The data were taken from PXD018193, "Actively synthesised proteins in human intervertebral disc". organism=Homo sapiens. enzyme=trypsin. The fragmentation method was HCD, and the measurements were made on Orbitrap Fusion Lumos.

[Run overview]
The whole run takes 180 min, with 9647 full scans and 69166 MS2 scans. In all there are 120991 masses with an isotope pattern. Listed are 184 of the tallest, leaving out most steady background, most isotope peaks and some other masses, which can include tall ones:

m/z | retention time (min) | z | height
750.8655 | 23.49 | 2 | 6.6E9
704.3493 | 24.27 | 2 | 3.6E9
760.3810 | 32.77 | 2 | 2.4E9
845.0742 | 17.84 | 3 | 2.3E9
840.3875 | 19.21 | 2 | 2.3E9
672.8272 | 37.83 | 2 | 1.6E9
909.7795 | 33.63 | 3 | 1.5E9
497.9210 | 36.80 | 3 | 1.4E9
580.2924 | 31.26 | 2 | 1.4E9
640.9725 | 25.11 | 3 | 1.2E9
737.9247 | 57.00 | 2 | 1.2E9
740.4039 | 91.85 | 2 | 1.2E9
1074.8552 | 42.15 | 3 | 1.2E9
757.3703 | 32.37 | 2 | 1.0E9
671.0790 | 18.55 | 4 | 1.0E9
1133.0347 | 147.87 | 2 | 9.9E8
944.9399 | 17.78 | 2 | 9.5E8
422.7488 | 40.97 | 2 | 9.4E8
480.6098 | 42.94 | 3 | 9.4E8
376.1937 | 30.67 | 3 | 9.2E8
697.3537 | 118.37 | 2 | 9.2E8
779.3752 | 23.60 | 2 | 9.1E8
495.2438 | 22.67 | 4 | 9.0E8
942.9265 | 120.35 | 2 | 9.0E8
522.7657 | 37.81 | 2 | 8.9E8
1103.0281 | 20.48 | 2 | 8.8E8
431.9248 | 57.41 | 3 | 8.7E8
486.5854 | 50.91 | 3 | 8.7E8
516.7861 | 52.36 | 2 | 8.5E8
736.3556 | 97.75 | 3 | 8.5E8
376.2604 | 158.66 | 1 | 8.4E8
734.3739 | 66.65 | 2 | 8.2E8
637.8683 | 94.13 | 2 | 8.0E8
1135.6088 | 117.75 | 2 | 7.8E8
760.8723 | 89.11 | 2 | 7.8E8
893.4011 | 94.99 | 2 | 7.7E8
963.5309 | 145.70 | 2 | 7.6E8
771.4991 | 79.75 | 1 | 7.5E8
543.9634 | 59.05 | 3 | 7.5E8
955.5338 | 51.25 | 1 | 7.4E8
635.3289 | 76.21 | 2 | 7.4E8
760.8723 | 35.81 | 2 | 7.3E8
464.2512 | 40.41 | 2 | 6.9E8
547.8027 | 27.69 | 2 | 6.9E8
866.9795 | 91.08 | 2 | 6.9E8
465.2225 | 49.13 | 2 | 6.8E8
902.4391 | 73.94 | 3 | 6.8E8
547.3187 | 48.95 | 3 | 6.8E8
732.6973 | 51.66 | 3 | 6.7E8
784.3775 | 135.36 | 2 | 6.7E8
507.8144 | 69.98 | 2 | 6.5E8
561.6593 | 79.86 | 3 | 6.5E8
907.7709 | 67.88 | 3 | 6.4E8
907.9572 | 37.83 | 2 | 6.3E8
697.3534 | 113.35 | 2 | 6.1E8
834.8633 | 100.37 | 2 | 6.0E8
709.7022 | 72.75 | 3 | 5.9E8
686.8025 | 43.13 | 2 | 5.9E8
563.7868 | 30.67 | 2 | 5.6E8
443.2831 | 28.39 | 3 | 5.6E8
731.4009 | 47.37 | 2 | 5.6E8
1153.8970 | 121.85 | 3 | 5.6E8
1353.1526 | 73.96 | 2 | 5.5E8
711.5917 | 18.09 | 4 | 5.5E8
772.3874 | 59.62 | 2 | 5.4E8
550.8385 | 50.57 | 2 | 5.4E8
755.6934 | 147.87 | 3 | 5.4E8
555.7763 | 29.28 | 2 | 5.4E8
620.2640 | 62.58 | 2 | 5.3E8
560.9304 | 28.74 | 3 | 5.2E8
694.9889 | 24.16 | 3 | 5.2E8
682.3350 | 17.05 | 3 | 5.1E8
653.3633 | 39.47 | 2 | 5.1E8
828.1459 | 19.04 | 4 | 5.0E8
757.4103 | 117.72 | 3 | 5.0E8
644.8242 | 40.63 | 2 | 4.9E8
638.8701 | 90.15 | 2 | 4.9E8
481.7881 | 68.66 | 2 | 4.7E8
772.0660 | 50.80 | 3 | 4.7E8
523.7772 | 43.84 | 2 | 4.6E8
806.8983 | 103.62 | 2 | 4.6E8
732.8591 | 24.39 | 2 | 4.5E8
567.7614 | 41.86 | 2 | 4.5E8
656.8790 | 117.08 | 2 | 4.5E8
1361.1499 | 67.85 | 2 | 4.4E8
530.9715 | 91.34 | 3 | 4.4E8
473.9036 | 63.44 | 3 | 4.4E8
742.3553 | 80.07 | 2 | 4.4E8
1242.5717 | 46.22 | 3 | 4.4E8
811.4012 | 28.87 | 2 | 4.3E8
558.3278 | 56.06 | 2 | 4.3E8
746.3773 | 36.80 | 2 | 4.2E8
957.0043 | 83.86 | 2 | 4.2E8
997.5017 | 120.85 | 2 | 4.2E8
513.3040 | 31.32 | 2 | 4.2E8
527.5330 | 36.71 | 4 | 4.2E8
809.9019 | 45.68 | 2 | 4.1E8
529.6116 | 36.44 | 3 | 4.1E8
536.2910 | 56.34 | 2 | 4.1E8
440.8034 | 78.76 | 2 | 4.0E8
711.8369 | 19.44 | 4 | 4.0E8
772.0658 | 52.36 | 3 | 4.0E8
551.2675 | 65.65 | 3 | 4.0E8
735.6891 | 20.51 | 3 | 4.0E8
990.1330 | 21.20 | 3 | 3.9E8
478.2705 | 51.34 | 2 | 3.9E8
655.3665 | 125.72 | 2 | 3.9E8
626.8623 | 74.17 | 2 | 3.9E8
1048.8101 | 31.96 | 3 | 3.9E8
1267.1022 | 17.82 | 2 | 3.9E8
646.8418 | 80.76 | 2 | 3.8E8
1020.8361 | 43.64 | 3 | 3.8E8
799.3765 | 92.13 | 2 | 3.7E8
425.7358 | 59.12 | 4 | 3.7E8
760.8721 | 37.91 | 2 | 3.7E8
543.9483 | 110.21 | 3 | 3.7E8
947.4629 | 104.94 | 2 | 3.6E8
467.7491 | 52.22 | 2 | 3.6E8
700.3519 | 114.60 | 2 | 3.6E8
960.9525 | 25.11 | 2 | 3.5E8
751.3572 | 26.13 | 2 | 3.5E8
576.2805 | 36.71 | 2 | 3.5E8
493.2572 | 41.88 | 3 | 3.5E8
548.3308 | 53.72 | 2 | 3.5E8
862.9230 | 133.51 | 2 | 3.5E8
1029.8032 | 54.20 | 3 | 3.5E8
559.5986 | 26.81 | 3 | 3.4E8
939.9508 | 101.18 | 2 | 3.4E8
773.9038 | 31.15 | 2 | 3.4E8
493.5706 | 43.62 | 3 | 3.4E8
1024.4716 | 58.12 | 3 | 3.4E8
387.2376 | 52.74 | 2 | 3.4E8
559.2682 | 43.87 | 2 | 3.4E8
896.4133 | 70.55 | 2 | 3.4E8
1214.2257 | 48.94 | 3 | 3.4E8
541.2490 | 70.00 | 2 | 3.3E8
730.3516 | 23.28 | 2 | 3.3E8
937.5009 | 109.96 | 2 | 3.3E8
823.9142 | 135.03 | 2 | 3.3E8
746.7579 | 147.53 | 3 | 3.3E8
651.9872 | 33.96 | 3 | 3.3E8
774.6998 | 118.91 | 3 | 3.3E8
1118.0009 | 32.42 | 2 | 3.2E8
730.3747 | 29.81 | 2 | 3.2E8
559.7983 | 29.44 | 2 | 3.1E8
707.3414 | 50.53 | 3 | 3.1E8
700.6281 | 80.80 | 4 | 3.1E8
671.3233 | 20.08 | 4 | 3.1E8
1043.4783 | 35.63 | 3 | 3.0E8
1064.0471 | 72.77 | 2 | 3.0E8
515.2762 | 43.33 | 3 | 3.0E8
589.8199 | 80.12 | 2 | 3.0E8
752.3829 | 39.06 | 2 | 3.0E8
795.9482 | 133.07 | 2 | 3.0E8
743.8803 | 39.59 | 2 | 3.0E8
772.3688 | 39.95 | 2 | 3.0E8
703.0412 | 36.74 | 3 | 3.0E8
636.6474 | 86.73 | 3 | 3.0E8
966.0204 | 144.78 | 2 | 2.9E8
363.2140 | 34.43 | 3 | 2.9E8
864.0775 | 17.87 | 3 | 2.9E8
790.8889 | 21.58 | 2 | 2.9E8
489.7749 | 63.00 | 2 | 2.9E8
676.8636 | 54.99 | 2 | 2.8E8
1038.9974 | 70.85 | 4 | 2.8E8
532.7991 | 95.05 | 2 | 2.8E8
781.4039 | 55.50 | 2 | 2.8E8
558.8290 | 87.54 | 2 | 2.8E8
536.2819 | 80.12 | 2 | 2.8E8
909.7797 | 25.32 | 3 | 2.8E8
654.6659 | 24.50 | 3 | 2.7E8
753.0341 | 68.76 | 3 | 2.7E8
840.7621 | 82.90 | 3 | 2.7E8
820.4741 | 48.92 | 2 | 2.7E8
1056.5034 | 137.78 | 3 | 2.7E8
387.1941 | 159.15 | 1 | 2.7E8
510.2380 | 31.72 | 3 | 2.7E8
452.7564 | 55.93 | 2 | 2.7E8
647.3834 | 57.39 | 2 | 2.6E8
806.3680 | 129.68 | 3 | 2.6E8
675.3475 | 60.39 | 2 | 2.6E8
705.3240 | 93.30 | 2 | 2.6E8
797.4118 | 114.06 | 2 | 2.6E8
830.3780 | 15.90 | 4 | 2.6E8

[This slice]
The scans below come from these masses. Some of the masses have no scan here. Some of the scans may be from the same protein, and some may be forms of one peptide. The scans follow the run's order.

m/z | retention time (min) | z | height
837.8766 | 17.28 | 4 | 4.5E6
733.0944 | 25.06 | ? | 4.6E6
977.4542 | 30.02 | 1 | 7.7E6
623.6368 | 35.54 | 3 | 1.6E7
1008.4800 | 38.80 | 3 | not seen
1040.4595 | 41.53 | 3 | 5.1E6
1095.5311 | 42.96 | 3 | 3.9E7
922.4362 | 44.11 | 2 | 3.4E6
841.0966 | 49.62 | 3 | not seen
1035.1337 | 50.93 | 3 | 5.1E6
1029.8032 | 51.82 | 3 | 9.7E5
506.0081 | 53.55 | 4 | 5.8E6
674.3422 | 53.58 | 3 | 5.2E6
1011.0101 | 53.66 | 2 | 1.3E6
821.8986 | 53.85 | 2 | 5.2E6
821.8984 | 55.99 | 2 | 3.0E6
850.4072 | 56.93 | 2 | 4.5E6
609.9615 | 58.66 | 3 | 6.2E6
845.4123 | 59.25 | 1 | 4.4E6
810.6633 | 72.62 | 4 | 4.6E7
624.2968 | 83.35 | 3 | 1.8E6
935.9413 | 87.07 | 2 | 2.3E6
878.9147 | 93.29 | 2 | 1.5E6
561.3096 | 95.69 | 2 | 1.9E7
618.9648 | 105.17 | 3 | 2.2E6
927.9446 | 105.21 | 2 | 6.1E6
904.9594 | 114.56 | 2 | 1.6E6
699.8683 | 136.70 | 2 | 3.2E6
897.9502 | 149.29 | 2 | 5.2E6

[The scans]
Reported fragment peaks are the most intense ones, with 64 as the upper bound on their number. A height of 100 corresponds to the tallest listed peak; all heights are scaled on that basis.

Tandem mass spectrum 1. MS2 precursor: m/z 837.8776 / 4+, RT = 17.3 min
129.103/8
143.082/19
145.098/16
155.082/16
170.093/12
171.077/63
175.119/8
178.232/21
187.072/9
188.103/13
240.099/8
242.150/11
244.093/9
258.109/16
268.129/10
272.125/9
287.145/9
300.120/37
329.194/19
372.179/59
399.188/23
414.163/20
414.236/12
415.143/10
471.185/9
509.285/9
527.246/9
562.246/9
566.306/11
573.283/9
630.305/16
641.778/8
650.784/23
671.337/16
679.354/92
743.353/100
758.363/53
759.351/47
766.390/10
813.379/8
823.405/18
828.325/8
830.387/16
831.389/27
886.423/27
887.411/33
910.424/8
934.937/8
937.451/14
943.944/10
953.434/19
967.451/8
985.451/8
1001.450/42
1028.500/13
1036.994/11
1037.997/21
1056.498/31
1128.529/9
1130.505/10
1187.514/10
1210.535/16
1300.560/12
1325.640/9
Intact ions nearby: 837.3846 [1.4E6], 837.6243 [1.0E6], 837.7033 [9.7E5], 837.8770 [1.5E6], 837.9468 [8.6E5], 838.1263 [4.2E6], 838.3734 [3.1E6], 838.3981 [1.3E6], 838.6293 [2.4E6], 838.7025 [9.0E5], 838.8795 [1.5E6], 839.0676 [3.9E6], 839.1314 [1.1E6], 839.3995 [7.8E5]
Fragment annotation:
175.119,y(1)
329.194,y(3)
573.283,y(5)
287.145,y(5)++
630.305,y(6)
985.451,y(10)
641.778,b(14)++
509.285,y(5)-CH4SO
566.306,y(6)-CH4SO
399.188,y(8)-NH3++
967.451,y(10)-H2O
What it could be:
1. GYPGLDGAKGEAGAPGVKGESGSPGENGSPGPM(ox)GPR and a calcium ion in place of two protons (+37.947 Da), position not fixed by the fragments - 0.25
2. GYPGLDGAKGEAGAPGVKGESGSPGENGSPGP(ox)MGPR with a calcium ion in place of two protons (+37.947 Da); the site is not settled - 0.15
The fragments leave the site open.
From: Collagen alpha-1(II) chain (COL2A1, P02458), if the peptide is right

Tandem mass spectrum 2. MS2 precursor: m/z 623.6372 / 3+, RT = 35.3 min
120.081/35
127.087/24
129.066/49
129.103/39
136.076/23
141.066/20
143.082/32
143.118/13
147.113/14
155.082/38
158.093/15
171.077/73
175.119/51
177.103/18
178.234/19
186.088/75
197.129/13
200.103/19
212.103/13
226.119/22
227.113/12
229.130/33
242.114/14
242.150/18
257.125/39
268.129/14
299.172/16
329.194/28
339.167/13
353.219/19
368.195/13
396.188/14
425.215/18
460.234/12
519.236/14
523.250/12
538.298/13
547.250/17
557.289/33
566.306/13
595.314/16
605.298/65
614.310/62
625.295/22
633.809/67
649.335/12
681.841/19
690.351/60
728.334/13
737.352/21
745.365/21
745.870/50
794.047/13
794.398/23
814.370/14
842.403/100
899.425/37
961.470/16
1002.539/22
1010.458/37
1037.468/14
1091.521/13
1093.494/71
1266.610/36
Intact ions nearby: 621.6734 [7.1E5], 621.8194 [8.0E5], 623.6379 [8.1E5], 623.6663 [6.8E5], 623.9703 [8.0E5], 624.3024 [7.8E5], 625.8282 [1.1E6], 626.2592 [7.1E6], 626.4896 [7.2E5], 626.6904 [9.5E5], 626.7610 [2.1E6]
Fragment annotation: nothing assigned
What it could be: no peptide assigned

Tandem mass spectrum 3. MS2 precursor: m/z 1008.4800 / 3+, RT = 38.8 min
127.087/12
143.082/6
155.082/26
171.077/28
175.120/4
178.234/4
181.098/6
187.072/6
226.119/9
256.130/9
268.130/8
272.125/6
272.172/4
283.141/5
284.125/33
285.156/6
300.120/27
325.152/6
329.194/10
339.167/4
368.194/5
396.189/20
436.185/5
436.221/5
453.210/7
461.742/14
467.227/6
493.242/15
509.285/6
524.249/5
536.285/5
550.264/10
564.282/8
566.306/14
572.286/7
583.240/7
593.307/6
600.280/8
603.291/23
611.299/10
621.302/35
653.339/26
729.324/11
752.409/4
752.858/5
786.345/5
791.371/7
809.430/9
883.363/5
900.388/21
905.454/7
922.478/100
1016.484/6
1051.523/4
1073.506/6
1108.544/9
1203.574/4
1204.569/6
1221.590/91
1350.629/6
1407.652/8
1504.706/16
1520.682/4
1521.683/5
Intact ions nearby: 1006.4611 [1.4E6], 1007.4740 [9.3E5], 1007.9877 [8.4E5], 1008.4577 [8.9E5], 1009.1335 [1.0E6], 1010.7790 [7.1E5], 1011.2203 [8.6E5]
Fragment annotation:
175.120,y(1)
272.172,y(2)
329.194,y(3)
155.082,b(2)
268.130,b(3)
325.152,b(4)
493.242,b(6)
550.264,b(7)
621.302,b(8)
1204.569,b(14)
603.291,b(8)-H2O
127.087,a(2)
593.307,a(8)
What it could be:
1. GPP(ox)GPAGAPGPQGFQGNPGEPGEPGVSGPMGPR - 0.35
From: Collagen alpha-1(II) chain (COL2A1, P02458), if the peptide is right

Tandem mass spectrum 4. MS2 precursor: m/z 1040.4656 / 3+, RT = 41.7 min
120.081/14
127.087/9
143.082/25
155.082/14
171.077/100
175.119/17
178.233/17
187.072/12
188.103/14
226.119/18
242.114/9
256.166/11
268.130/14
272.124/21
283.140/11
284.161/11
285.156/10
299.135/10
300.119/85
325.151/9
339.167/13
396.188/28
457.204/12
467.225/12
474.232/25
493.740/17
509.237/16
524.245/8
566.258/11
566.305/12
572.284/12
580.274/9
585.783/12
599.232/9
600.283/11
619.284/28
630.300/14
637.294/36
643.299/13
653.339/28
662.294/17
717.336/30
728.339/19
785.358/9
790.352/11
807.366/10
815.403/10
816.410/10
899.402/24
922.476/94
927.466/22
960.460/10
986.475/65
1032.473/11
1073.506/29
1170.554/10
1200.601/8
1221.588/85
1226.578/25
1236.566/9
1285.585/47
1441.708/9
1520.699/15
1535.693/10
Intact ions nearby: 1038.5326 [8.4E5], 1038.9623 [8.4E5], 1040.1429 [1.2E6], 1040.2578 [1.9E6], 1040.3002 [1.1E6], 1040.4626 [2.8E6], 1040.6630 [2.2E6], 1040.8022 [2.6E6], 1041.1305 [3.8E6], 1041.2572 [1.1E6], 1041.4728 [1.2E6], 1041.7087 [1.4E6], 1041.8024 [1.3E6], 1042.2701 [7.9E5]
Fragment annotation:
175.119,y(1)
630.300,y(6)
717.336,y(7)
816.410,y(8)
986.475,y(10)
493.740,y(10)++
1285.585,y(13)
643.299,y(13)++
171.077,b(2)
509.237,b(6)
566.258,b(7)
637.294,b(8)
807.366,b(10)
1032.473,b(12)
1236.566,b(14)
1535.693,b(17)
566.305,y(6)-CH4SO
653.339,y(7)-CH4SO
922.476,y(10)-CH4SO
1221.588,y(13)-CH4SO
1520.699,y(16)-CH4SO
619.284,b(8)-H2O
143.082,a(2)
226.119,int(GPA)
242.114,int(GAP(ox))
268.130,int(P(ox)GP)
283.140,int(GPQ)
299.135,int(GAP(ox)G)
300.119,int(P(ox)GE)
339.167,int(P(ox)GPA)
396.188,int(P(ox)GPQ)
467.225,int(P(ox)GPAGA)
599.232,int(P(ox)GEP(ox)GE)
600.283,int(P(ox)GPQGF)
120.081,immonium F
What it could be:
1. GP(ox)P(ox)GPAGAP(ox)GPQGFQGNP(ox)GEP(ox)GEP(ox)GVSGPM(ox)GPR - 0.30
2. GPP(ox)GP(ox)AGAPGP(ox)QGFQGNP(ox)GEP(ox)GEP(ox)GVSGPM(ox)GPR - 0.05
The fragments leave the site open.
From: Collagen alpha-1(II) chain (COL2A1, P02458), if the peptide is right

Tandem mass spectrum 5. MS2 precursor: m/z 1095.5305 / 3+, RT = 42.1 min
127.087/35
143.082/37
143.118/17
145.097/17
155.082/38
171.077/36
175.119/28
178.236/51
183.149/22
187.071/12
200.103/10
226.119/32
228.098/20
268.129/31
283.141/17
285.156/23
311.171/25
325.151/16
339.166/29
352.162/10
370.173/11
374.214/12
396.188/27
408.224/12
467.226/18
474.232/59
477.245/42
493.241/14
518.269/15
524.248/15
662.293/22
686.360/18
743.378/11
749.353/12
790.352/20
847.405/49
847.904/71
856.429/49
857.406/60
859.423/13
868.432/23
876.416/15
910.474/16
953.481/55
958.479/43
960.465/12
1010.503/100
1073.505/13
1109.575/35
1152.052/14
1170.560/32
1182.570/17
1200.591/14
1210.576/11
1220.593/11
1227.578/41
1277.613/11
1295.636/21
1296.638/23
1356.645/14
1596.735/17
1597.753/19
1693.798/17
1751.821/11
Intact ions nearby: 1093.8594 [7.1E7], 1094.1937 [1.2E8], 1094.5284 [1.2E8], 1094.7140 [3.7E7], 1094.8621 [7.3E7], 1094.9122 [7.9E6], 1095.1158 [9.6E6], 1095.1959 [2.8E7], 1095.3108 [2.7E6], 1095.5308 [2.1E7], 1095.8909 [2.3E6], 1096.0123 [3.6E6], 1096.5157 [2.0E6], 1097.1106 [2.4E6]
Fragment annotation:
175.119,y(1)
474.232,y(4)
662.293,y(6)
790.352,y(7)
960.465,y(9)
1073.505,y(10)
1170.560,y(11)
1227.578,y(12)
1596.735,y(16)
1693.798,y(17)
847.405,y(17)++
408.224,b(5)-H2O
1182.570,b(28)-H2O++
143.118,a(2)
226.119,int(GPA)
268.129,int(GPP(ox))
283.141,int(QGP)
325.151,int(GPP(ox)G)
339.166,int(AGPP(ox))
370.173,int(P(ox)GAQ)
396.188,int(QGPP(ox))
467.226,int(PP(ox)GAQ)
493.241,int(PAGPP(ox)G)
524.248,int(PP(ox)GAQG)
847.904,y(17)++ iso1
What it could be:
1. GLPGTP(ox)GTDGPKGASGPAGPP(ox)GAQGPP(ox)GLQGMP(ox)GER - 0.25
From: Collagen alpha-1(II) chain (COL2A1, P02458), if the peptide is right

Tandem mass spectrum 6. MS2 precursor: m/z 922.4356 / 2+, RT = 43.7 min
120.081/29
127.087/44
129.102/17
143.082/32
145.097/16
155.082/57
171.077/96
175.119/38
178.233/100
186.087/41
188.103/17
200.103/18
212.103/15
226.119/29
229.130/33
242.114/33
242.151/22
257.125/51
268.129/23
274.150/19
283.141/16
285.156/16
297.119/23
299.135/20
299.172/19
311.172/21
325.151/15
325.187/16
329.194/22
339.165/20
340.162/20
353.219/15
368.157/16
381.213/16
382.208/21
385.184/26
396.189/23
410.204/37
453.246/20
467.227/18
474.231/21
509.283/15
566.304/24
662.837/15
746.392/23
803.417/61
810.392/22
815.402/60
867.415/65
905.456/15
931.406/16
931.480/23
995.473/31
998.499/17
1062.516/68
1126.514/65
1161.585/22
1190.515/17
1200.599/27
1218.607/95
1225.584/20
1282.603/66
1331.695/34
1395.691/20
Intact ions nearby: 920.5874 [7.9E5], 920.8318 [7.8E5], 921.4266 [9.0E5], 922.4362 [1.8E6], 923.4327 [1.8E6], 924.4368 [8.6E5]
Fragment annotation:
175.119,y(1)
329.194,y(3)
931.406,y(9)
1190.515,y(11)
186.087,b(3)
257.125,b(4)
385.184,b(5)
509.283,y(5)-CH4SO
566.304,y(6)-CH4SO
810.392,y(8)-CH4SO
867.415,y(9)-CH4SO
995.473,y(10)-CH4SO
1126.514,y(11)-CH4SO
1225.584,y(12)-CH4SO
1282.603,y(13)-CH4SO
1395.691,y(14)-CH4SO
368.157,b(5)-NH3
229.130,a(4)
What it could be:
1. AGGAQLGVMQGPM(ox)GPM(ox)GPR - 0.40
2. AGGAQLGVM(ox)QGPM(ox)GPMGPR - 0.35
3. AGGAQLGVM(ox)QGPMGPM(ox)GPR - 0.15
The fragments leave the site open.
From: Collagen alpha-1(II) chain (COL2A1, P02458)

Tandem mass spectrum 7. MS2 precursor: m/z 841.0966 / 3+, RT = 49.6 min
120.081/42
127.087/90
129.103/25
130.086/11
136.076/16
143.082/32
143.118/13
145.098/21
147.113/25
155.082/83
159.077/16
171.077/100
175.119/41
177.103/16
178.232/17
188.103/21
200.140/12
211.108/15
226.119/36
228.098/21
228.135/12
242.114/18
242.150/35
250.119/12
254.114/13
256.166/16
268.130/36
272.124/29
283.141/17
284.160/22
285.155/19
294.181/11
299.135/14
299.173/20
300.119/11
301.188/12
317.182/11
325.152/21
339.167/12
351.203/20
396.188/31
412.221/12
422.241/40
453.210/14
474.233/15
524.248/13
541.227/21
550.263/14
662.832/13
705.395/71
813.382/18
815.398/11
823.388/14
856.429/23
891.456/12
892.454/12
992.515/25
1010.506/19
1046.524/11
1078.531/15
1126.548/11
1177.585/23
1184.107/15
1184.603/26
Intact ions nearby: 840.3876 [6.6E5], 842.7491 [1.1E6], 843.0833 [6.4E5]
Fragment annotation:
147.113,y(1)
294.181,y(2)
351.203,y(3)
422.241,y(4)
705.395,y(7)
891.456,y(9)
992.515,y(10)
1177.585,y(12)
1184.107,y(25)++
155.082,b(2)
268.130,b(3)
325.152,b(4)
550.263,b(6)
1046.524,b(12)
129.103,y(1)-H2O
130.086,y(1)-NH3
250.119,b(3)-H2O
127.087,a(2)
242.150,int(GIA)
283.141,int(GPQ)
284.160,int(LGP(ox))
299.173,int(GP(ox)K)
300.119,int(GEP(ox))
396.188,int(P(ox)GPQ)
412.221,int(P(ox)GIAG)
453.210,int(P(ox)GPQG)
524.248,int(P(ox)GPQGA)
120.081,immonium F
892.454,y(9) iso1
1184.603,y(25)++ iso1
What it could be:
1. GPP(ox)GPQGATGPLGP(ox)KGQTGEP(ox)GIAGFK - 0.55
2. GPP(ox)GPQGATGP(ox)LGPKGQTGEP(ox)GIAGFK - 0.10
The fragments leave the site open.
From: Collagen alpha-1(II) chain (COL2A1, P02458), if the peptide is right

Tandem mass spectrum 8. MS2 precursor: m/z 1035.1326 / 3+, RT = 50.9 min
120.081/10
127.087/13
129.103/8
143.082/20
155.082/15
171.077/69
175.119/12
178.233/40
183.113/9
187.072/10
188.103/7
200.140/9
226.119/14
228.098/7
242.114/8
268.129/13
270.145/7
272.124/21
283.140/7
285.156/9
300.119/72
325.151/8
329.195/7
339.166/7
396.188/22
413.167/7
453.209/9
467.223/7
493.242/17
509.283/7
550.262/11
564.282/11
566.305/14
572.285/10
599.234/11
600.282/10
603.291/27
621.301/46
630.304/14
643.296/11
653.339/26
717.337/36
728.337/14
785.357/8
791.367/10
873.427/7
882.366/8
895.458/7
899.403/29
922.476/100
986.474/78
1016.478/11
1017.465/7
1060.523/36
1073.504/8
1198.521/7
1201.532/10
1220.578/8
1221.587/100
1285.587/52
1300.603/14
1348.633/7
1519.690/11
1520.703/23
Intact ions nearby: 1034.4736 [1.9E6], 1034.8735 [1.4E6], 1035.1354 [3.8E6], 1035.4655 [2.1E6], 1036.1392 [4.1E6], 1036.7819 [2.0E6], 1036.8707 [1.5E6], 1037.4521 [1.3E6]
Fragment annotation:
175.119,y(1)
329.195,y(3)
630.304,y(6)
717.337,y(7)
873.427,y(9)
986.474,y(10)
1285.587,y(13)
643.296,y(13)++
155.082,b(2)
268.129,b(3)
325.151,b(4)
493.242,b(6)
550.262,b(7)
621.301,b(8)
791.367,b(10)
1016.478,b(12)
1073.504,b(13)
1220.578,b(14)
1348.633,b(15)
1519.690,b(17)
603.291,b(8)-H2O
127.087,a(2)
226.119,int(GPA)
242.114,int(GAP(ox))
270.145,int(P(ox)GV)
283.140,int(GPQ)
300.119,int(P(ox)GE)
339.166,int(P(ox)GPA)
396.188,int(P(ox)GPQ)
413.167,int(P(ox)GEP(ox))
453.209,int(P(ox)GPQG)
467.223,int(P(ox)GPAGA)
599.234,int(P(ox)GEP(ox)GE)
600.282,int(P(ox)GPQGF)
120.081,immonium F
What it could be:
1. GPP(ox)GPAGAP(ox)GPQGFQGNP(ox)GEP(ox)GEP(ox)GVSGP(ox)MGPR - 0.65
2. GP(ox)PGPAGAP(ox)GPQGFQGNP(ox)GEP(ox)GEP(ox)GVSGPM(ox)GPR - 0.05
The fragments leave the site open.
From: Collagen alpha-1(II) chain (COL2A1, P02458), if the peptide is right

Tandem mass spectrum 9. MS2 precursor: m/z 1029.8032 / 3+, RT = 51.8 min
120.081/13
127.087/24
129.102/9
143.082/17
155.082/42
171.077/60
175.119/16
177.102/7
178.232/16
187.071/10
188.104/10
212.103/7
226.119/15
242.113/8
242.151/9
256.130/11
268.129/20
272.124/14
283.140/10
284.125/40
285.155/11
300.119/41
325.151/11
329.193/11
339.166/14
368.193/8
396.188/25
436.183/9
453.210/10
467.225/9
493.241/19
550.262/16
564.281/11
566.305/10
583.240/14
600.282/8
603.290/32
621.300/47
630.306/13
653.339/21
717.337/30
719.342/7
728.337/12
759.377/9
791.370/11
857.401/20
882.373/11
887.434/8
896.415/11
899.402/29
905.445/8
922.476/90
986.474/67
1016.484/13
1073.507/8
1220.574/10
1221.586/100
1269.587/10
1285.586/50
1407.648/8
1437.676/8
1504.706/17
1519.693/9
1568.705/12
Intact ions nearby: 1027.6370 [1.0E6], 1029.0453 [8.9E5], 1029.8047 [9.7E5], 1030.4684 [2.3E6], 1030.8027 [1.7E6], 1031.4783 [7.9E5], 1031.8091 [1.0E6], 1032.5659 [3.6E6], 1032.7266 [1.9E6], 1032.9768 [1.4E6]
Fragment annotation:
175.119,y(1)
329.193,y(3)
630.306,y(6)
717.337,y(7)
986.474,y(10)
1285.586,y(13)
1568.705,y(16)
171.077,b(2)
268.129,b(3)
325.151,b(4)
493.241,b(6)
550.262,b(7)
621.300,b(8)
791.370,b(10)
1016.484,b(12)
1073.507,b(13)
1220.574,b(14)
1519.693,b(17)
566.305,y(6)-CH4SO
653.339,y(7)-CH4SO
922.476,y(10)-CH4SO
1221.586,y(13)-CH4SO
1407.648,y(15)-CH4SO
1504.706,y(16)-CH4SO
603.290,b(8)-H2O
143.082,a(2)
226.119,int(GPA)
242.113,int(GAP(ox))
283.140,int(GPQ)
284.125,int(PGE)
300.119,int(GEP(ox))
339.166,int(AP(ox)GP)
396.188,int(P(ox)GPQ)
453.210,int(P(ox)GPQG)
467.225,int(PAGAP(ox)G)
583.240,int(PGEP(ox)GE)
600.282,int(P(ox)GPQGF)
120.081,immonium F
What it could be:
1. GP(ox)PGPAGAP(ox)GPQGFQGNPGEP(ox)GEP(ox)GVSGPM(ox)GPR - 0.70
From: Collagen alpha-1(II) chain (COL2A1, P02458), if the peptide is right

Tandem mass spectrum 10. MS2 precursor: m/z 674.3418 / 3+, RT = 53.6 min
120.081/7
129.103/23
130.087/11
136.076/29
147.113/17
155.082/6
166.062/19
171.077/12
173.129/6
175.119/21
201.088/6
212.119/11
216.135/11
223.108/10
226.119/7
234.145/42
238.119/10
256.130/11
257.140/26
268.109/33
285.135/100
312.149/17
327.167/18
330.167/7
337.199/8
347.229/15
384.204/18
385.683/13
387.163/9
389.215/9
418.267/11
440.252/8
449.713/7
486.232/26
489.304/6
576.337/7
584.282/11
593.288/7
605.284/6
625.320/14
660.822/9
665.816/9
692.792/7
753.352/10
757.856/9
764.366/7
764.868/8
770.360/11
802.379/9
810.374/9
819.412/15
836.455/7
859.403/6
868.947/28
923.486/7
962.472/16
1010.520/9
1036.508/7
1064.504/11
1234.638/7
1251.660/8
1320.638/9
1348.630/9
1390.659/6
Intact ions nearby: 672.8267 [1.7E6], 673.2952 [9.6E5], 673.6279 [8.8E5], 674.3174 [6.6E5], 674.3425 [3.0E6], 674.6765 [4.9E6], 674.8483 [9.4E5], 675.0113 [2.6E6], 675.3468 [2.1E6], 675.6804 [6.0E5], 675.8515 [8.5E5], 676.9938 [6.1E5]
Fragment annotation:
147.113,y(1)
234.145,y(2)
347.229,y(3)
418.267,y(4)
489.304,y(5)
576.337,y(6)
337.199,y(7)++
836.455,y(8)
923.486,y(9)
1010.520,y(10)
1251.660,y(12)
819.412,y(15)++
868.947,y(16)++
625.320,y(17)+++
285.135,b(2)
384.204,b(3)
770.360,b(6)
385.683,b(6)++
449.713,b(7)++
593.288,b(10)++
1348.630,b(11)
802.379,b(14)++
129.103,y(1)-H2O
130.087,y(1)-NH3
216.135,y(2)-H2O
1234.638,y(12)-NH3
584.282,b(10)-H2O++
665.816,b(11)-H2O++
757.856,b(13)-H2O++
257.140,a(2)
1320.638,a(11)
238.119,int(PSA-H2O)
256.130,int(PSA)
327.167,int(PSAA)
387.163,int(DRN(deam))
440.252,int(PSAAL)
486.232,int(VDRN(deam))
120.081,immonium F
136.076,immonium Y
What it could be:
1. FHVDRN(deam)QLSSYPSAALSK - 0.90
From: Chondroadherin (CHAD, O15335)

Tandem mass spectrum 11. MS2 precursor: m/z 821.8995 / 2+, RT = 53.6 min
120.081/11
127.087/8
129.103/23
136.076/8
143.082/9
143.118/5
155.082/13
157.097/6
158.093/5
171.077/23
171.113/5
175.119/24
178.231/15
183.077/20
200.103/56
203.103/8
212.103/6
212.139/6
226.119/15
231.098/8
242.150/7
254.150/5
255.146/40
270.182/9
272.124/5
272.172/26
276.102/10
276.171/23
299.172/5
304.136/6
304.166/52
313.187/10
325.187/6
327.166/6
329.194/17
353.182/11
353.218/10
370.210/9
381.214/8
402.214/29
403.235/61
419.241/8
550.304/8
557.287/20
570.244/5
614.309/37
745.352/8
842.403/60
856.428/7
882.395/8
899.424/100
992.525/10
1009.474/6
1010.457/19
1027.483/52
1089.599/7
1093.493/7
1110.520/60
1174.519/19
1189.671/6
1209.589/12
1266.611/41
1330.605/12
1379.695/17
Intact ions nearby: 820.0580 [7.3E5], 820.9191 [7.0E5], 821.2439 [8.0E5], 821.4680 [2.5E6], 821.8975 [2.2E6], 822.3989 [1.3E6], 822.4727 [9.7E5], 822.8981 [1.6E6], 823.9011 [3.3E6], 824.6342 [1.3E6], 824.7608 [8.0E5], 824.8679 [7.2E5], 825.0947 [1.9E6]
Fragment annotation:
175.119,y(1)
272.172,y(2)
329.194,y(3)
557.287,y(5)
614.309,y(6)
745.352,y(7)
842.403,y(8)
899.424,y(9)
1027.483,y(10)
1174.519,y(11)
1330.605,y(13)
200.103,b(2)
313.187,b(3)
370.210,b(4)
158.093,y(1)-NH3
255.146,y(2)-NH3
882.395,y(9)-NH3
1010.457,y(10)-NH3
1110.520,y(11)-CH4SO
1209.589,y(12)-CH4SO
1266.611,y(13)-CH4SO
1379.695,y(14)-CH4SO
183.077,b(2)-NH3
353.182,b(4)-NH3
127.087,int(GP-CO)
129.103,int(GV-CO)
143.118,int(LG-CO)
155.082,int(GP)
157.097,int(GV)
171.113,int(LG)
242.150,int(QL)
270.182,int(LGV)
276.102,int(M(ox)Q)
299.172,int(QLG)
304.136,int(GVM(ox))
What it could be:
1. AQLGVM(ox)QGPMGPMGPR - 0.99
From: Collagen alpha-1(II) chain (COL2A1, P02458)

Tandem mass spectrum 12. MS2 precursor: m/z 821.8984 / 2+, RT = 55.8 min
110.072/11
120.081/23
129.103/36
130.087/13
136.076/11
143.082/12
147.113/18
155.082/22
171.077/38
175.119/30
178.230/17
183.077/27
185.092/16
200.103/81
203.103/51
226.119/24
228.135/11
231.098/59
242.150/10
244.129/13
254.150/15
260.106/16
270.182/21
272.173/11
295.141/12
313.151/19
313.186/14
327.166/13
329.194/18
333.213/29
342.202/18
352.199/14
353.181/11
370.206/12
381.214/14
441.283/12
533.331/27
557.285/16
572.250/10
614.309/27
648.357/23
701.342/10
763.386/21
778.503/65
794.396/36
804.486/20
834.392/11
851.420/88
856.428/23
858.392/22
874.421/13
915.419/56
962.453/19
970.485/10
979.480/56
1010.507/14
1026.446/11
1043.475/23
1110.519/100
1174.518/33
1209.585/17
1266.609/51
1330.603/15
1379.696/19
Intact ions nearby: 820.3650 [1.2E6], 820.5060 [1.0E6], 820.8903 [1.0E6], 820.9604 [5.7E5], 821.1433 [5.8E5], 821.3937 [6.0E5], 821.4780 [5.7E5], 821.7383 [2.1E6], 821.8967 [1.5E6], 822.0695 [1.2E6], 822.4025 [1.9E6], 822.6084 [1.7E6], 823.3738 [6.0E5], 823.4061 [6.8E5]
Same precursor as scan 11, but 2 min later. A modification may sit on another residue here, which would move the fragments between the two sites. Shared peaks include that scan's b(4), y(1), y(2), y(3), y(5), y(6), y(11) and y(13).
Fragment annotation:
175.119,y(1)
272.173,y(2)
329.194,y(3)
557.285,y(5)
614.309,y(6)
858.392,y(8)
915.419,y(9)
1043.475,y(10)
1174.518,y(11)
1330.603,y(13)
200.103,b(2)
313.186,b(3)
370.206,b(4)
794.396,y(8)-CH4SO
851.420,y(9)-CH4SO
979.480,y(10)-CH4SO
1026.446,y(10)-NH3
1110.519,y(11)-CH4SO
1209.585,y(12)-CH4SO
1266.609,y(13)-CH4SO
1379.696,y(14)-CH4SO
183.077,b(2)-NH3
352.199,b(4)-H2O
353.181,b(4)-NH3
270.182,int(LGV)
What it could be:
1. AQLGVMQGPM(ox)GPMGPR - 0.65
2. AQLGVMQGP(ox)MGPMGPR - 0.30
The fragments leave the site open.
From: Collagen alpha-1(II) chain (COL2A1, P02458)

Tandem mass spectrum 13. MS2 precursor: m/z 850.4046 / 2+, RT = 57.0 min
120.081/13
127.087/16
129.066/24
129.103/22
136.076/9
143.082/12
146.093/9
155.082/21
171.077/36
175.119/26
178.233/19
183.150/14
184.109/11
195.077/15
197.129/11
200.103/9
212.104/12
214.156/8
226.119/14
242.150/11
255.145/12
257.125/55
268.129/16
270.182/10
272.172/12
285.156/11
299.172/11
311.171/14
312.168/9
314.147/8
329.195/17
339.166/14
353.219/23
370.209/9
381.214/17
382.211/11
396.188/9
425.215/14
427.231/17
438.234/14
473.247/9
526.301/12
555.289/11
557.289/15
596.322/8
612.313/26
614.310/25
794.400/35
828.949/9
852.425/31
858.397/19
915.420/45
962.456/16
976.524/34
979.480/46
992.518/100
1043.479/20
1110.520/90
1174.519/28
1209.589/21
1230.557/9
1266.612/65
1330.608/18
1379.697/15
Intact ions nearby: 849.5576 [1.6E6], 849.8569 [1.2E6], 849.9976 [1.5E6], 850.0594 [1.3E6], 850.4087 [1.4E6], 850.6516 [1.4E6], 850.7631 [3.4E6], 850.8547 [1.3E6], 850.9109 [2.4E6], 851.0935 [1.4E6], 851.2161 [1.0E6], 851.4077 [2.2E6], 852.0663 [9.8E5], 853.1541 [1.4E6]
Relative to scan 11, this peptide measures about 57.01 Da heavier. Recurring here: scan 11's y(1), y(2), y(3), y(5), y(6), y(11) and y(13). Shifted by that mass: that scan's b(4) to 427.231 (b(5) here).
Fragment annotation:
175.119,y(1)
272.172,y(2)
329.195,y(3)
557.289,y(5)
614.310,y(6)
858.397,y(8)
915.420,y(9)
1043.479,y(10)
1174.519,y(11)
1330.608,y(13)
129.066,b(2)
257.125,b(3)
370.209,b(4)
427.231,b(5)
526.301,b(6)
255.145,y(2)-NH3
312.168,y(3)-NH3
794.400,y(8)-CH4SO
979.480,y(10)-CH4SO
1110.520,y(11)-CH4SO
1209.589,y(12)-CH4SO
1266.612,y(13)-CH4SO
1379.697,y(14)-CH4SO
270.182,int(LGV)
299.172,int(QLG)
What it could be:
1. GAQLGVMQGPM(ox)GPMGPR - 0.60
2. GAQLGVMQGP(ox)MGPMGPR - 0.30
The fragments leave the site open.
From: Collagen alpha-1(II) chain (COL2A1, P02458)

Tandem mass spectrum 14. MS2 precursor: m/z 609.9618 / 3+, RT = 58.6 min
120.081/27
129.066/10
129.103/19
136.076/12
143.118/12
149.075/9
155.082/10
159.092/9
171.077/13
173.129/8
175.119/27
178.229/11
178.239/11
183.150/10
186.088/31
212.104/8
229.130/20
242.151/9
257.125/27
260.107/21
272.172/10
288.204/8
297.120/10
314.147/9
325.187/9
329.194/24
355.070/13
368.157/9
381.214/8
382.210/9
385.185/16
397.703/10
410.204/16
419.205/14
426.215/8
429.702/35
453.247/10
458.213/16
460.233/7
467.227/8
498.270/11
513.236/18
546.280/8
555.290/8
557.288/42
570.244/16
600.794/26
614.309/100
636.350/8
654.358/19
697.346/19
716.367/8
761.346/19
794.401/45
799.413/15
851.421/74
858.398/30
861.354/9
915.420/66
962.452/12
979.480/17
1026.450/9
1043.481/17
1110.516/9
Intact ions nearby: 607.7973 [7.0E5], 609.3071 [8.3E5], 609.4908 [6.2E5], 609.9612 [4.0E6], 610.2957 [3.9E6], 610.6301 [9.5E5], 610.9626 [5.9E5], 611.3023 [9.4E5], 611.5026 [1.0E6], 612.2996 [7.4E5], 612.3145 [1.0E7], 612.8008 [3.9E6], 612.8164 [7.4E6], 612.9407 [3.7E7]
Compared with scan 11, the neutral mass is about 185.08 Da heavier. Shared peaks include that scan's y(1), y(2), y(3), y(5) and y(6). Moved by the same mass: scan 11's b(2) to 385.185 (b(5) here), b(3) to 498.270 (b(6) here), b(4) to 555.290 (b(7) here).
Fragment annotation:
175.119,y(1)
272.172,y(2)
329.194,y(3)
460.233,y(4)
557.288,y(5)
614.309,y(6)
761.346,y(7)
858.398,y(8)
429.702,y(8)++
915.420,y(9)
458.213,y(9)++
1043.481,y(10)
129.066,b(2)
186.088,b(3)
257.125,b(4)
385.185,b(5)
498.270,b(6)
555.290,b(7)
654.358,b(8)
697.346,y(7)-CH4SO
794.401,y(8)-CH4SO
397.703,y(8)-CH4SO++
851.421,y(9)-CH4SO
426.215,y(9)-CH4SO++
979.480,y(10)-CH4SO
1026.450,y(10)-NH3
1110.516,y(11)-CH4SO
368.157,b(5)-NH3
636.350,b(8)-H2O
229.130,a(4)
155.082,int(GP)
242.151,int(QL)
260.107,int(MQ)
314.147,int(GGAQ)
What it could be:
1. AGGAQLGVMQGPM(ox)GPMGPR - 0.99
From: Collagen alpha-1(II) chain (COL2A1, P02458)

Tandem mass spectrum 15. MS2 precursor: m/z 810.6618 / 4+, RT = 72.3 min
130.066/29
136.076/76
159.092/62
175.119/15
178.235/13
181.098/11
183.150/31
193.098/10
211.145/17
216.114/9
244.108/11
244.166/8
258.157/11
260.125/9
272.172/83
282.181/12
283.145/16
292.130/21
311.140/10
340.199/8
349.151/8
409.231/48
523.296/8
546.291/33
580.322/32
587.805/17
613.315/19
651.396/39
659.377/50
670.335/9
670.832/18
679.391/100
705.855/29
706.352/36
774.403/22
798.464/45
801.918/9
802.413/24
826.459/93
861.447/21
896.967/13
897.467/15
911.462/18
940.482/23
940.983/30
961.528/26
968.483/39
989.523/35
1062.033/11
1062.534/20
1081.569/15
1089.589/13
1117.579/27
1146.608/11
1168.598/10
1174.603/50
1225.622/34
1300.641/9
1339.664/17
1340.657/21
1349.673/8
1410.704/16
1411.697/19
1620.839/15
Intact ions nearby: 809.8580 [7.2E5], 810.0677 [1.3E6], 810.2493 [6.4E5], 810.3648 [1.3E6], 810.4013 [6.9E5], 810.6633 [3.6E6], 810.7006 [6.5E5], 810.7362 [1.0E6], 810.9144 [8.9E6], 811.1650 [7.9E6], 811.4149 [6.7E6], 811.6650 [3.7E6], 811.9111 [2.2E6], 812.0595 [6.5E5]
Fragment annotation: nothing assigned
What it could be: unassigned

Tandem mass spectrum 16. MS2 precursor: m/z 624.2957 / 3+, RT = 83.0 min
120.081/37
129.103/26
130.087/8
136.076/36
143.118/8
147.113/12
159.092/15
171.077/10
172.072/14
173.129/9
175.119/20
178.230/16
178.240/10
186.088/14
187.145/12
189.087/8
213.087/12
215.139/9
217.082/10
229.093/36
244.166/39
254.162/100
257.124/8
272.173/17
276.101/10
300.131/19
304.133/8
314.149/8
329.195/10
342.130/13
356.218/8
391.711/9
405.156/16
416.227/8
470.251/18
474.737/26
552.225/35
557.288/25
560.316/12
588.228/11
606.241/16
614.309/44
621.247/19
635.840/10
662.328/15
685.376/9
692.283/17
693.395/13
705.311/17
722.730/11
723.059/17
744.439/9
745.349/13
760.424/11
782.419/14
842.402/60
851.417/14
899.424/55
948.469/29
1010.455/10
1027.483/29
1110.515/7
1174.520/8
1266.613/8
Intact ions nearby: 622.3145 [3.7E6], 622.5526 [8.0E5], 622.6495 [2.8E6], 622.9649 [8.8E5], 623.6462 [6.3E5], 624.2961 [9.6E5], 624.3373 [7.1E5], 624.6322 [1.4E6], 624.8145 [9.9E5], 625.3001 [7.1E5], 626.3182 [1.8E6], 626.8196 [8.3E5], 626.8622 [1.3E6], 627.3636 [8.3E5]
Compared with scan 14, this peptide measures about 43.00 Da heavier. Shared peaks include that scan's y(1), y(2), y(3), y(5) and y(6). Moved by the same mass: that scan's b(2) to 172.072, b(3) to 229.093, b(4) to 300.131.
Fragment annotation:
175.119,y(1)
272.173,y(2)
329.195,y(3)
557.288,y(5)
614.309,y(6)
745.349,y(7)
842.402,y(8)
899.424,y(9)
1027.483,y(10)
1174.520,y(11)
172.072,b(2)
229.093,b(3)
300.131,b(4)
254.162,y(2)-H2O
1010.455,y(10)-NH3
1110.515,y(11)-CH4SO
1266.613,y(13)-CH4SO
186.088,int(GGA)
257.124,int(GAQ)
304.133,int(GVM(ox))
314.149,int(GGAQ)
What it could be:
1. (carb)-AGGAQLGVM(ox)QGPMGPMGPR - 0.85
From: Collagen alpha-1(II) chain (COL2A1, P02458)

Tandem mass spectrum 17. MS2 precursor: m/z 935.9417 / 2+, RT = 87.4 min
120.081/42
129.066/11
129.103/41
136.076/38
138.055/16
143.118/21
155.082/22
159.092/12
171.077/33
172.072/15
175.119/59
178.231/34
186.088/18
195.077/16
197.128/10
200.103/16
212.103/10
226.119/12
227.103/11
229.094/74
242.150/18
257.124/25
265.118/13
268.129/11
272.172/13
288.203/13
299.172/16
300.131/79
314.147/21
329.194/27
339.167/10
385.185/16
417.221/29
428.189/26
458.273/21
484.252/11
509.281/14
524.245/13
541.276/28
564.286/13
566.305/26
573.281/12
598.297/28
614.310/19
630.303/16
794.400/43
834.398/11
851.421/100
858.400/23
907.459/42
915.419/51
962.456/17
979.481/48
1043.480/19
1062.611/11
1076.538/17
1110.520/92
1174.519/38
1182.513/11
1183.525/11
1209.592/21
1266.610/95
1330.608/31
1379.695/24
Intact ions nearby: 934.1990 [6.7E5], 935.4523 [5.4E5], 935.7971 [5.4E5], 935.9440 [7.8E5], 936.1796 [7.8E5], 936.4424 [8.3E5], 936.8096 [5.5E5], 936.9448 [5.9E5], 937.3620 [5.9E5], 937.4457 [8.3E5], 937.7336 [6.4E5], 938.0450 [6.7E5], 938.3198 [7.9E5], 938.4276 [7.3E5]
The same neutral mass as scan 16, in a different charge state, but 4 min later. A modification may sit on another residue here, which would move the fragments between the two sites. Recurring here: that scan's b(2), b(3), b(4), y(1), y(2), y(3) and y(11).
Fragment annotation:
175.119,y(1)
272.172,y(2)
329.194,y(3)
573.281,y(5)
630.303,y(6)
858.400,y(8)
915.419,y(9)
1043.480,y(10)
1174.519,y(11)
1330.608,y(13)
172.072,b(2)
229.094,b(3)
300.131,b(4)
428.189,b(5)
541.276,b(6)
598.297,b(7)
509.281,y(5)-CH4SO
566.305,y(6)-CH4SO
794.400,y(8)-CH4SO
851.421,y(9)-CH4SO
979.481,y(10)-CH4SO
1110.520,y(11)-CH4SO
1209.592,y(12)-CH4SO
1266.610,y(13)-CH4SO
1379.695,y(14)-CH4SO
524.245,b(6)-NH3
186.088,int(GGA)
257.124,int(GAQ)
299.172,int(QLG)
314.147,int(GGAQ)
What it could be:
1. (carb)-AGGAQLGVMQGPMGPM(ox)GPR - 0.55
2. (carb)-AGGAQLGVMQGPMGP(ox)MGPR - 0.30
The fragments leave the site open.
From: Collagen alpha-1(II) chain (COL2A1, P02458)

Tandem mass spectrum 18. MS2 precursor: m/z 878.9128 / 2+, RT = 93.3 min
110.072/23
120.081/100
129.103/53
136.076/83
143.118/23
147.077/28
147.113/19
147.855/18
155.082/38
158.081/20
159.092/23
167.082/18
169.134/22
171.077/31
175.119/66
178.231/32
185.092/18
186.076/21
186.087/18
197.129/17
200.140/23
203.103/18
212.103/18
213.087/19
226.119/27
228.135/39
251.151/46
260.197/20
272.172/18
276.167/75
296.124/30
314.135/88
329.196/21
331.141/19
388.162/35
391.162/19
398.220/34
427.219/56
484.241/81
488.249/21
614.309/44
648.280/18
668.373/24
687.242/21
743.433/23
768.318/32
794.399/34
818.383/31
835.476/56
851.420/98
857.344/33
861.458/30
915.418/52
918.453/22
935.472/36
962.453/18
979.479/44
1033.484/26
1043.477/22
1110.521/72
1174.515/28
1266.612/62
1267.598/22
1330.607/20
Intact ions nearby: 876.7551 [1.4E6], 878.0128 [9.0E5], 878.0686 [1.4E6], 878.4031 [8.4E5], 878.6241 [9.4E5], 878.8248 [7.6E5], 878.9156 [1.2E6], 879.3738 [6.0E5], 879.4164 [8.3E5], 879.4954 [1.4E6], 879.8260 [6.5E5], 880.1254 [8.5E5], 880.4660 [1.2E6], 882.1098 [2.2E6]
Fragment annotation:
175.119,y(1)
272.172,y(2)
329.196,y(3)
614.309,y(6)
915.418,y(9)
1043.477,y(10)
1174.515,y(11)
1330.607,y(13)
186.087,b(3)
794.399,y(8)-CH4SO
851.420,y(9)-CH4SO
979.479,y(10)-CH4SO
1110.521,y(11)-CH4SO
1266.612,y(13)-CH4SO
What it could be:
1. GGAQLGVMQGPM(ox)GPMGPR - 0.50
2. GGAQLGVMQGP(ox)MGPMGPR - 0.30
The fragments leave the site open.
From: Collagen alpha-1(II) chain (COL2A1, P02458), if the peptide is right

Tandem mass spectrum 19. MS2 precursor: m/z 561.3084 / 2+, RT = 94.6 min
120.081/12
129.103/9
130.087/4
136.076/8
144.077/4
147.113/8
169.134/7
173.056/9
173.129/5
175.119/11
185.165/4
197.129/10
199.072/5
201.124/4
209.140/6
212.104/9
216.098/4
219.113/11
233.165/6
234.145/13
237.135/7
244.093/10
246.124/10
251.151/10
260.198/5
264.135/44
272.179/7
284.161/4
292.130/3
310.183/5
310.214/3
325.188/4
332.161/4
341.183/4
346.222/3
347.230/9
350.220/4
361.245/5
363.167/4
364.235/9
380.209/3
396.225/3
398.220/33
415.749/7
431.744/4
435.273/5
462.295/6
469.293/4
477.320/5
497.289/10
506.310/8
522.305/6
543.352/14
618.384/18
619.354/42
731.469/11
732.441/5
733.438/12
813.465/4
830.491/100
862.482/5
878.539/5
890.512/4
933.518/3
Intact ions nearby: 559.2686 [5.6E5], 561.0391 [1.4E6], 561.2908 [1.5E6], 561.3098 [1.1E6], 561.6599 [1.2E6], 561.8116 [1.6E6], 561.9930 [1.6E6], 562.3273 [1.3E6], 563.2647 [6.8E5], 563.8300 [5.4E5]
Fragment annotation:
147.113,y(1)
260.198,y(2)
361.245,y(3)
462.295,y(4)
618.384,y(6)
731.469,y(7)
878.539,y(8)
173.056,b(2)
244.093,b(3)
129.103,y(1)-H2O
130.087,y(1)-NH3
543.352,y(5)-H2O
272.179,y(5)-H2O++
216.098,a(3)
120.081,immonium F
What it could be:
1. DGAFLGVTTLK - 0.90
From: Chondroadherin (CHAD, O15335)

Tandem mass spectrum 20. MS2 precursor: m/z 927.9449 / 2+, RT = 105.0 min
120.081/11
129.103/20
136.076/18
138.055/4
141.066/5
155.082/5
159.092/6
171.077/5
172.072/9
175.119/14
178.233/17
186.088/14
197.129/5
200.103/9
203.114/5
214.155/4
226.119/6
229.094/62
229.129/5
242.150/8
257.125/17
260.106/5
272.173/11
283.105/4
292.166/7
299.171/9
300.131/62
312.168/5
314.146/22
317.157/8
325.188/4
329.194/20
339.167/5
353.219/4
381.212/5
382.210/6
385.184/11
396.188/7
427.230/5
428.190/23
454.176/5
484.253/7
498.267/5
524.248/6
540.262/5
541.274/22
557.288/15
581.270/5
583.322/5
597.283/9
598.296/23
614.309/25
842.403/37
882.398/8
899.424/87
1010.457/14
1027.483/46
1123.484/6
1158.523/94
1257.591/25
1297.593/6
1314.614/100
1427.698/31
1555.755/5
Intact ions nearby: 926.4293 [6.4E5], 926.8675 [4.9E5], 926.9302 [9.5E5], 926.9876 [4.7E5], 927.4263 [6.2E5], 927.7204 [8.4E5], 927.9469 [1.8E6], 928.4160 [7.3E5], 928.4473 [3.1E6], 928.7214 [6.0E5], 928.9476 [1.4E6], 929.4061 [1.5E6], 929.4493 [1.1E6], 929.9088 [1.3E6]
Compared with scan 16, the neutral mass is about 15.99 Da lighter. Shared peaks include that scan's y(1), y(2), y(3), y(5), y(6), y(8), y(9) and y(10). Shifted by that mass: scan 16's y(11) to 1158.523.
Fragment annotation:
175.119,y(1)
272.173,y(2)
329.194,y(3)
557.288,y(5)
614.309,y(6)
842.403,y(8)
899.424,y(9)
1027.483,y(10)
1158.523,y(11)
1257.591,y(12)
1314.614,y(13)
1427.698,y(14)
1555.755,y(15)
172.072,b(2)
229.094,b(3)
300.131,b(4)
428.190,b(5)
541.274,b(6)
598.296,b(7)
312.168,y(3)-NH3
540.262,y(5)-NH3
597.283,y(6)-NH3
882.398,y(9)-NH3
1010.457,y(10)-NH3
1297.593,y(13)-NH3
524.248,b(6)-NH3
581.270,b(7)-NH3
155.082,int(GP)
186.088,int(QG)
200.103,int(AQ)
214.155,int(QL-CO)
242.150,int(QL)
257.125,int(GAQ)
260.106,int(MQ)
299.171,int(QLG)
314.146,int(GGAQ)
What it could be:
1. (carb)-AGGAQLGVMQGPMGPMGPR - 0.85
From: Collagen alpha-1(II) chain (COL2A1, P02458)

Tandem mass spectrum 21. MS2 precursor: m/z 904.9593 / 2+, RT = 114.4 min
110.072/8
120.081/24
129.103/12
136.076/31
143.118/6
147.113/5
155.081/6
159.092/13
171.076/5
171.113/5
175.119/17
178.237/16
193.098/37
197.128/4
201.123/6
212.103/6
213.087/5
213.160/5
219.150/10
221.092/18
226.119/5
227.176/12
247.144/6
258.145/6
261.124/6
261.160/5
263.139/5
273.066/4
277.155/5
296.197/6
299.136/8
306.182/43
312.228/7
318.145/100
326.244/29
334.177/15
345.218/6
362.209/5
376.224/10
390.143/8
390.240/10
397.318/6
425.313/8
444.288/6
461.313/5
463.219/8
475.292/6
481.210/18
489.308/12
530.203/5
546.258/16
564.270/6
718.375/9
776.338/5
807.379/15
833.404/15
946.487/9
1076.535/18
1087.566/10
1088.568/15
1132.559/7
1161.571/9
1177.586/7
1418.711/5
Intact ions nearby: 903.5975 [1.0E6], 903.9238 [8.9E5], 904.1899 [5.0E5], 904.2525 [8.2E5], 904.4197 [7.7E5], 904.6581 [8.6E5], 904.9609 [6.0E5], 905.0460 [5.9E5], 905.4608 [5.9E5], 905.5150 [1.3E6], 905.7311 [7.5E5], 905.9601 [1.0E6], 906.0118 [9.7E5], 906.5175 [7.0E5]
Fragment annotation:
147.113,y(1)
718.375,y(6)
833.404,y(7)
946.487,y(8)
1132.559,y(9)
221.092,b(1)
334.177,b(2)
463.219,b(3)
564.270,b(4)
129.103,y(1)-H2O
258.145,y(2)-H2O
546.258,b(4)-H2O
193.098,a(1)
306.182,a(2)
136.076,immonium Y
159.092,immonium W
What it could be:
1. (cam)-YLETLWLDNTNLEK - 0.90
From: Chondroadherin (CHAD, O15335)

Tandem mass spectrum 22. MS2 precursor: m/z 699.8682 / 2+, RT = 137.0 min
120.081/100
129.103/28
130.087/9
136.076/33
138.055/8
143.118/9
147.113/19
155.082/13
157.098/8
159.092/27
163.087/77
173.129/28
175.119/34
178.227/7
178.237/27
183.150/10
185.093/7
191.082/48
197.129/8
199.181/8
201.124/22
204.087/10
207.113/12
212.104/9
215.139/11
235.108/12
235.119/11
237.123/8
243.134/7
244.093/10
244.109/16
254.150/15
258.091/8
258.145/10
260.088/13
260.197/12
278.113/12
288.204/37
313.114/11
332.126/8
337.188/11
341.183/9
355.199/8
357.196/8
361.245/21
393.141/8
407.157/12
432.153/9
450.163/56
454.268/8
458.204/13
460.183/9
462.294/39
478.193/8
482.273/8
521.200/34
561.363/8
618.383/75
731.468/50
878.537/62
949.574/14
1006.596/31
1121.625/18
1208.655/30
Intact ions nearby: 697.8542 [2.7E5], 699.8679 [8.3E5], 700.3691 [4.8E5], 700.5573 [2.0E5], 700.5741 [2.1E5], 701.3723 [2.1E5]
Relative to scan 19, this peptide measures about 277.12 Da heavier. Shared peaks include scan 19's y(1), y(2), y(3), y(4), y(6), y(7) and y(8). Shifted by that mass: scan 19's b(3) to 521.200 (b(5) here).
Fragment annotation:
147.113,y(1)
260.197,y(2)
361.245,y(3)
462.294,y(4)
561.363,y(5)
618.383,y(6)
731.468,y(7)
878.537,y(8)
949.574,y(9)
1006.596,y(10)
1121.625,y(11)
1208.655,y(12)
191.082,b(1)
278.113,b(2)
393.141,b(3)
450.163,b(4)
521.200,b(5)
129.103,y(1)-H2O
130.087,y(1)-NH3
432.153,b(4)-H2O
163.087,a(1)
157.098,int(GV)
173.129,int(VT-CO)
197.129,int(TL-H2O)
201.124,int(VT)
215.139,int(TL)
244.093,int(DGA)
258.145,int(GVT)
260.088,int(SDG)
120.081,immonium F
What it could be:
1. (carb)-FSDGAFLGVTTLK - 0.90
From: Chondroadherin (CHAD, O15335)

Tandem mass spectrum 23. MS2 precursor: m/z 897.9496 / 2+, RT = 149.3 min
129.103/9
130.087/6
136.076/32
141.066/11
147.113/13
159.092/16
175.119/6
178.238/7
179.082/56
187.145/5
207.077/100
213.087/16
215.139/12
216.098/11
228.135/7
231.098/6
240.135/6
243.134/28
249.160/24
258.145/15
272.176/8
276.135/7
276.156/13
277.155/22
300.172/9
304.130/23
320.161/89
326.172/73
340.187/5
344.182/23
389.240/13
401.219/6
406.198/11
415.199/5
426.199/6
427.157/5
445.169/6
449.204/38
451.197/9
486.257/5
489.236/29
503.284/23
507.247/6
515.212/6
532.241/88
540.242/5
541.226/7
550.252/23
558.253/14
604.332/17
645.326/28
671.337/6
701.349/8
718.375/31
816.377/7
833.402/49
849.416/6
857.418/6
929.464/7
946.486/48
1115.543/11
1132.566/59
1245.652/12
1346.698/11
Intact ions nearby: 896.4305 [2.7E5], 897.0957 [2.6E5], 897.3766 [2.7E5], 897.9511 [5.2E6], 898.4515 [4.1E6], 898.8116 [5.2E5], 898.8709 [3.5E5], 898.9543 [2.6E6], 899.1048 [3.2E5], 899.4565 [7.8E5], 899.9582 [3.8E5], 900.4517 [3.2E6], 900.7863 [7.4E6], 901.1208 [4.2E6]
Compared with scan 21, this peptide measures about 14.02 Da lighter. Shared peaks include scan 21's y(1), y(6), y(7), y(8) and y(9). Moved by the same mass: that scan's b(1) to 207.077, b(2) to 320.161, b(3) to 449.204, b(4) to 550.252.
Fragment annotation:
147.113,y(1)
276.156,y(2)
389.240,y(3)
503.284,y(4)
604.332,y(5)
718.375,y(6)
833.402,y(7)
946.486,y(8)
1132.566,y(9)
1245.652,y(10)
1346.698,y(11)
207.077,b(1)
320.161,b(2)
449.204,b(3)
550.252,b(4)
849.416,b(6)
129.103,y(1)-H2O
130.087,y(1)-NH3
258.145,y(2)-H2O
486.257,y(4)-NH3
701.349,y(6)-NH3
816.377,y(7)-NH3
929.464,y(8)-NH3
1115.543,y(9)-NH3
532.241,b(4)-H2O
645.326,b(5)-H2O
179.082,a(1)
187.145,int(TL-CO)
213.087,int(ET-H2O)
215.139,int(TL)
216.098,int(NT)
228.135,int(NL)
231.098,int(ET)
243.134,int(LE)
272.176,int(LW-CO)
300.172,int(LW)
326.172,int(LET-H2O)
344.182,int(LET)
401.219,int(TLW)
415.199,int(WLD)
445.169,int(DNTN)
136.076,immonium Y
159.092,immonium W
What it could be:
1. (carb)-YLETLWLDNTNLEK - 0.90
From: Chondroadherin (CHAD, O15335)

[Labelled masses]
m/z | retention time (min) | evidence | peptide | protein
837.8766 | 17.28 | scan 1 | GYPGLDGAKGEAGAPGVKGESGSPGENGSPGPM(ox)GPR, carrying a calcium ion in place of two protons (+37.947 Da) at an undetermined site (only a guess) | COL2A1, if the peptide is right
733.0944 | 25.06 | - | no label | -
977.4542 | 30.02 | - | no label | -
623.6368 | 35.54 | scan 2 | no label | -
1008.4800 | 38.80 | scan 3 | GPP(ox)GPAGAPGPQGFQGNPGEPGEPGVSGPMGPR (only a guess) | COL2A1, if the peptide is right
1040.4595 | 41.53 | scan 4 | GP(ox)P(ox)GPAGAP(ox)GPQGFQGNP(ox)GEP(ox)GEP(ox)GVSGPM(ox)GPR (only a guess) | COL2A1, if the peptide is right
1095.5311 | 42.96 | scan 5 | GLPGTP(ox)GTDGPKGASGPAGPP(ox)GAQGPP(ox)GLQGMP(ox)GER (only a guess) | COL2A1, if the peptide is right
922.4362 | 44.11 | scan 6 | AGGAQLGVMQGPM(ox)GPM(ox)GPR (site uncertain) | COL2A1
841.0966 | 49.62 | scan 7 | GPP(ox)GPQGATGPLGP(ox)KGQTGEP(ox)GIAGFK (uncertain) | COL2A1, if the peptide is right
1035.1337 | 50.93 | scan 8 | GPP(ox)GPAGAP(ox)GPQGFQGNP(ox)GEP(ox)GEP(ox)GVSGP(ox)MGPR (uncertain) | COL2A1, if the peptide is right
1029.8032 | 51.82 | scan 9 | GP(ox)PGPAGAP(ox)GPQGFQGNPGEP(ox)GEP(ox)GVSGPM(ox)GPR (uncertain) | COL2A1, if the peptide is right
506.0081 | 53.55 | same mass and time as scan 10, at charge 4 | FHVDRN(deam)QLSSYPSAALSK | CHAD
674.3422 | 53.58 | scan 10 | FHVDRN(deam)QLSSYPSAALSK | CHAD
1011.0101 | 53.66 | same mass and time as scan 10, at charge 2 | FHVDRN(deam)QLSSYPSAALSK | CHAD
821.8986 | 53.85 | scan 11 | AQLGVM(ox)QGPMGPMGPR | COL2A1
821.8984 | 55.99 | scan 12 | AQLGVMQGPM(ox)GPMGPR (site uncertain) | COL2A1
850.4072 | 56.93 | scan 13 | GAQLGVMQGPM(ox)GPMGPR (site uncertain) | COL2A1
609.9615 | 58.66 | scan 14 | AGGAQLGVMQGPM(ox)GPMGPR | COL2A1
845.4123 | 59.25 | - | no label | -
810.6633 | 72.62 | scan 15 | no label | -
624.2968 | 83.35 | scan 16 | (carb)-AGGAQLGVM(ox)QGPMGPMGPR | COL2A1
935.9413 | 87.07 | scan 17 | (carb)-AGGAQLGVMQGPMGPM(ox)GPR (site uncertain) | COL2A1
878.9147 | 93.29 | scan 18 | GGAQLGVMQGPM(ox)GPMGPR (only a guess) | COL2A1, if the peptide is right
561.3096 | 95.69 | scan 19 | DGAFLGVTTLK | CHAD
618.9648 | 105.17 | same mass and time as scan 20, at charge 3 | (carb)-AGGAQLGVMQGPMGPMGPR | COL2A1
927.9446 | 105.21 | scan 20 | (carb)-AGGAQLGVMQGPMGPMGPR | COL2A1
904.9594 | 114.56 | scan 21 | (cam)-YLETLWLDNTNLEK | CHAD
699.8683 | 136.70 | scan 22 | (carb)-FSDGAFLGVTTLK | CHAD
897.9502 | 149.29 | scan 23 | (carb)-YLETLWLDNTNLEK | CHAD

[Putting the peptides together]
- Scans 6, 11, 12, 13, 14, 16, 17 and 20: 3 peptides of Collagen alpha-1(II) chain (COL2A1, P02458). These scans cover residues 191-209 of its 1487 residues. Scans 1, 3, 4, 5, 7, 8, 9 and 18 may belong here too.
- Scans 10, 19, 21, 22 and 23: 4 peptides of Chondroadherin (CHAD, O15335). These scans cover residues 200-217 and 245-271 of its 359 residues.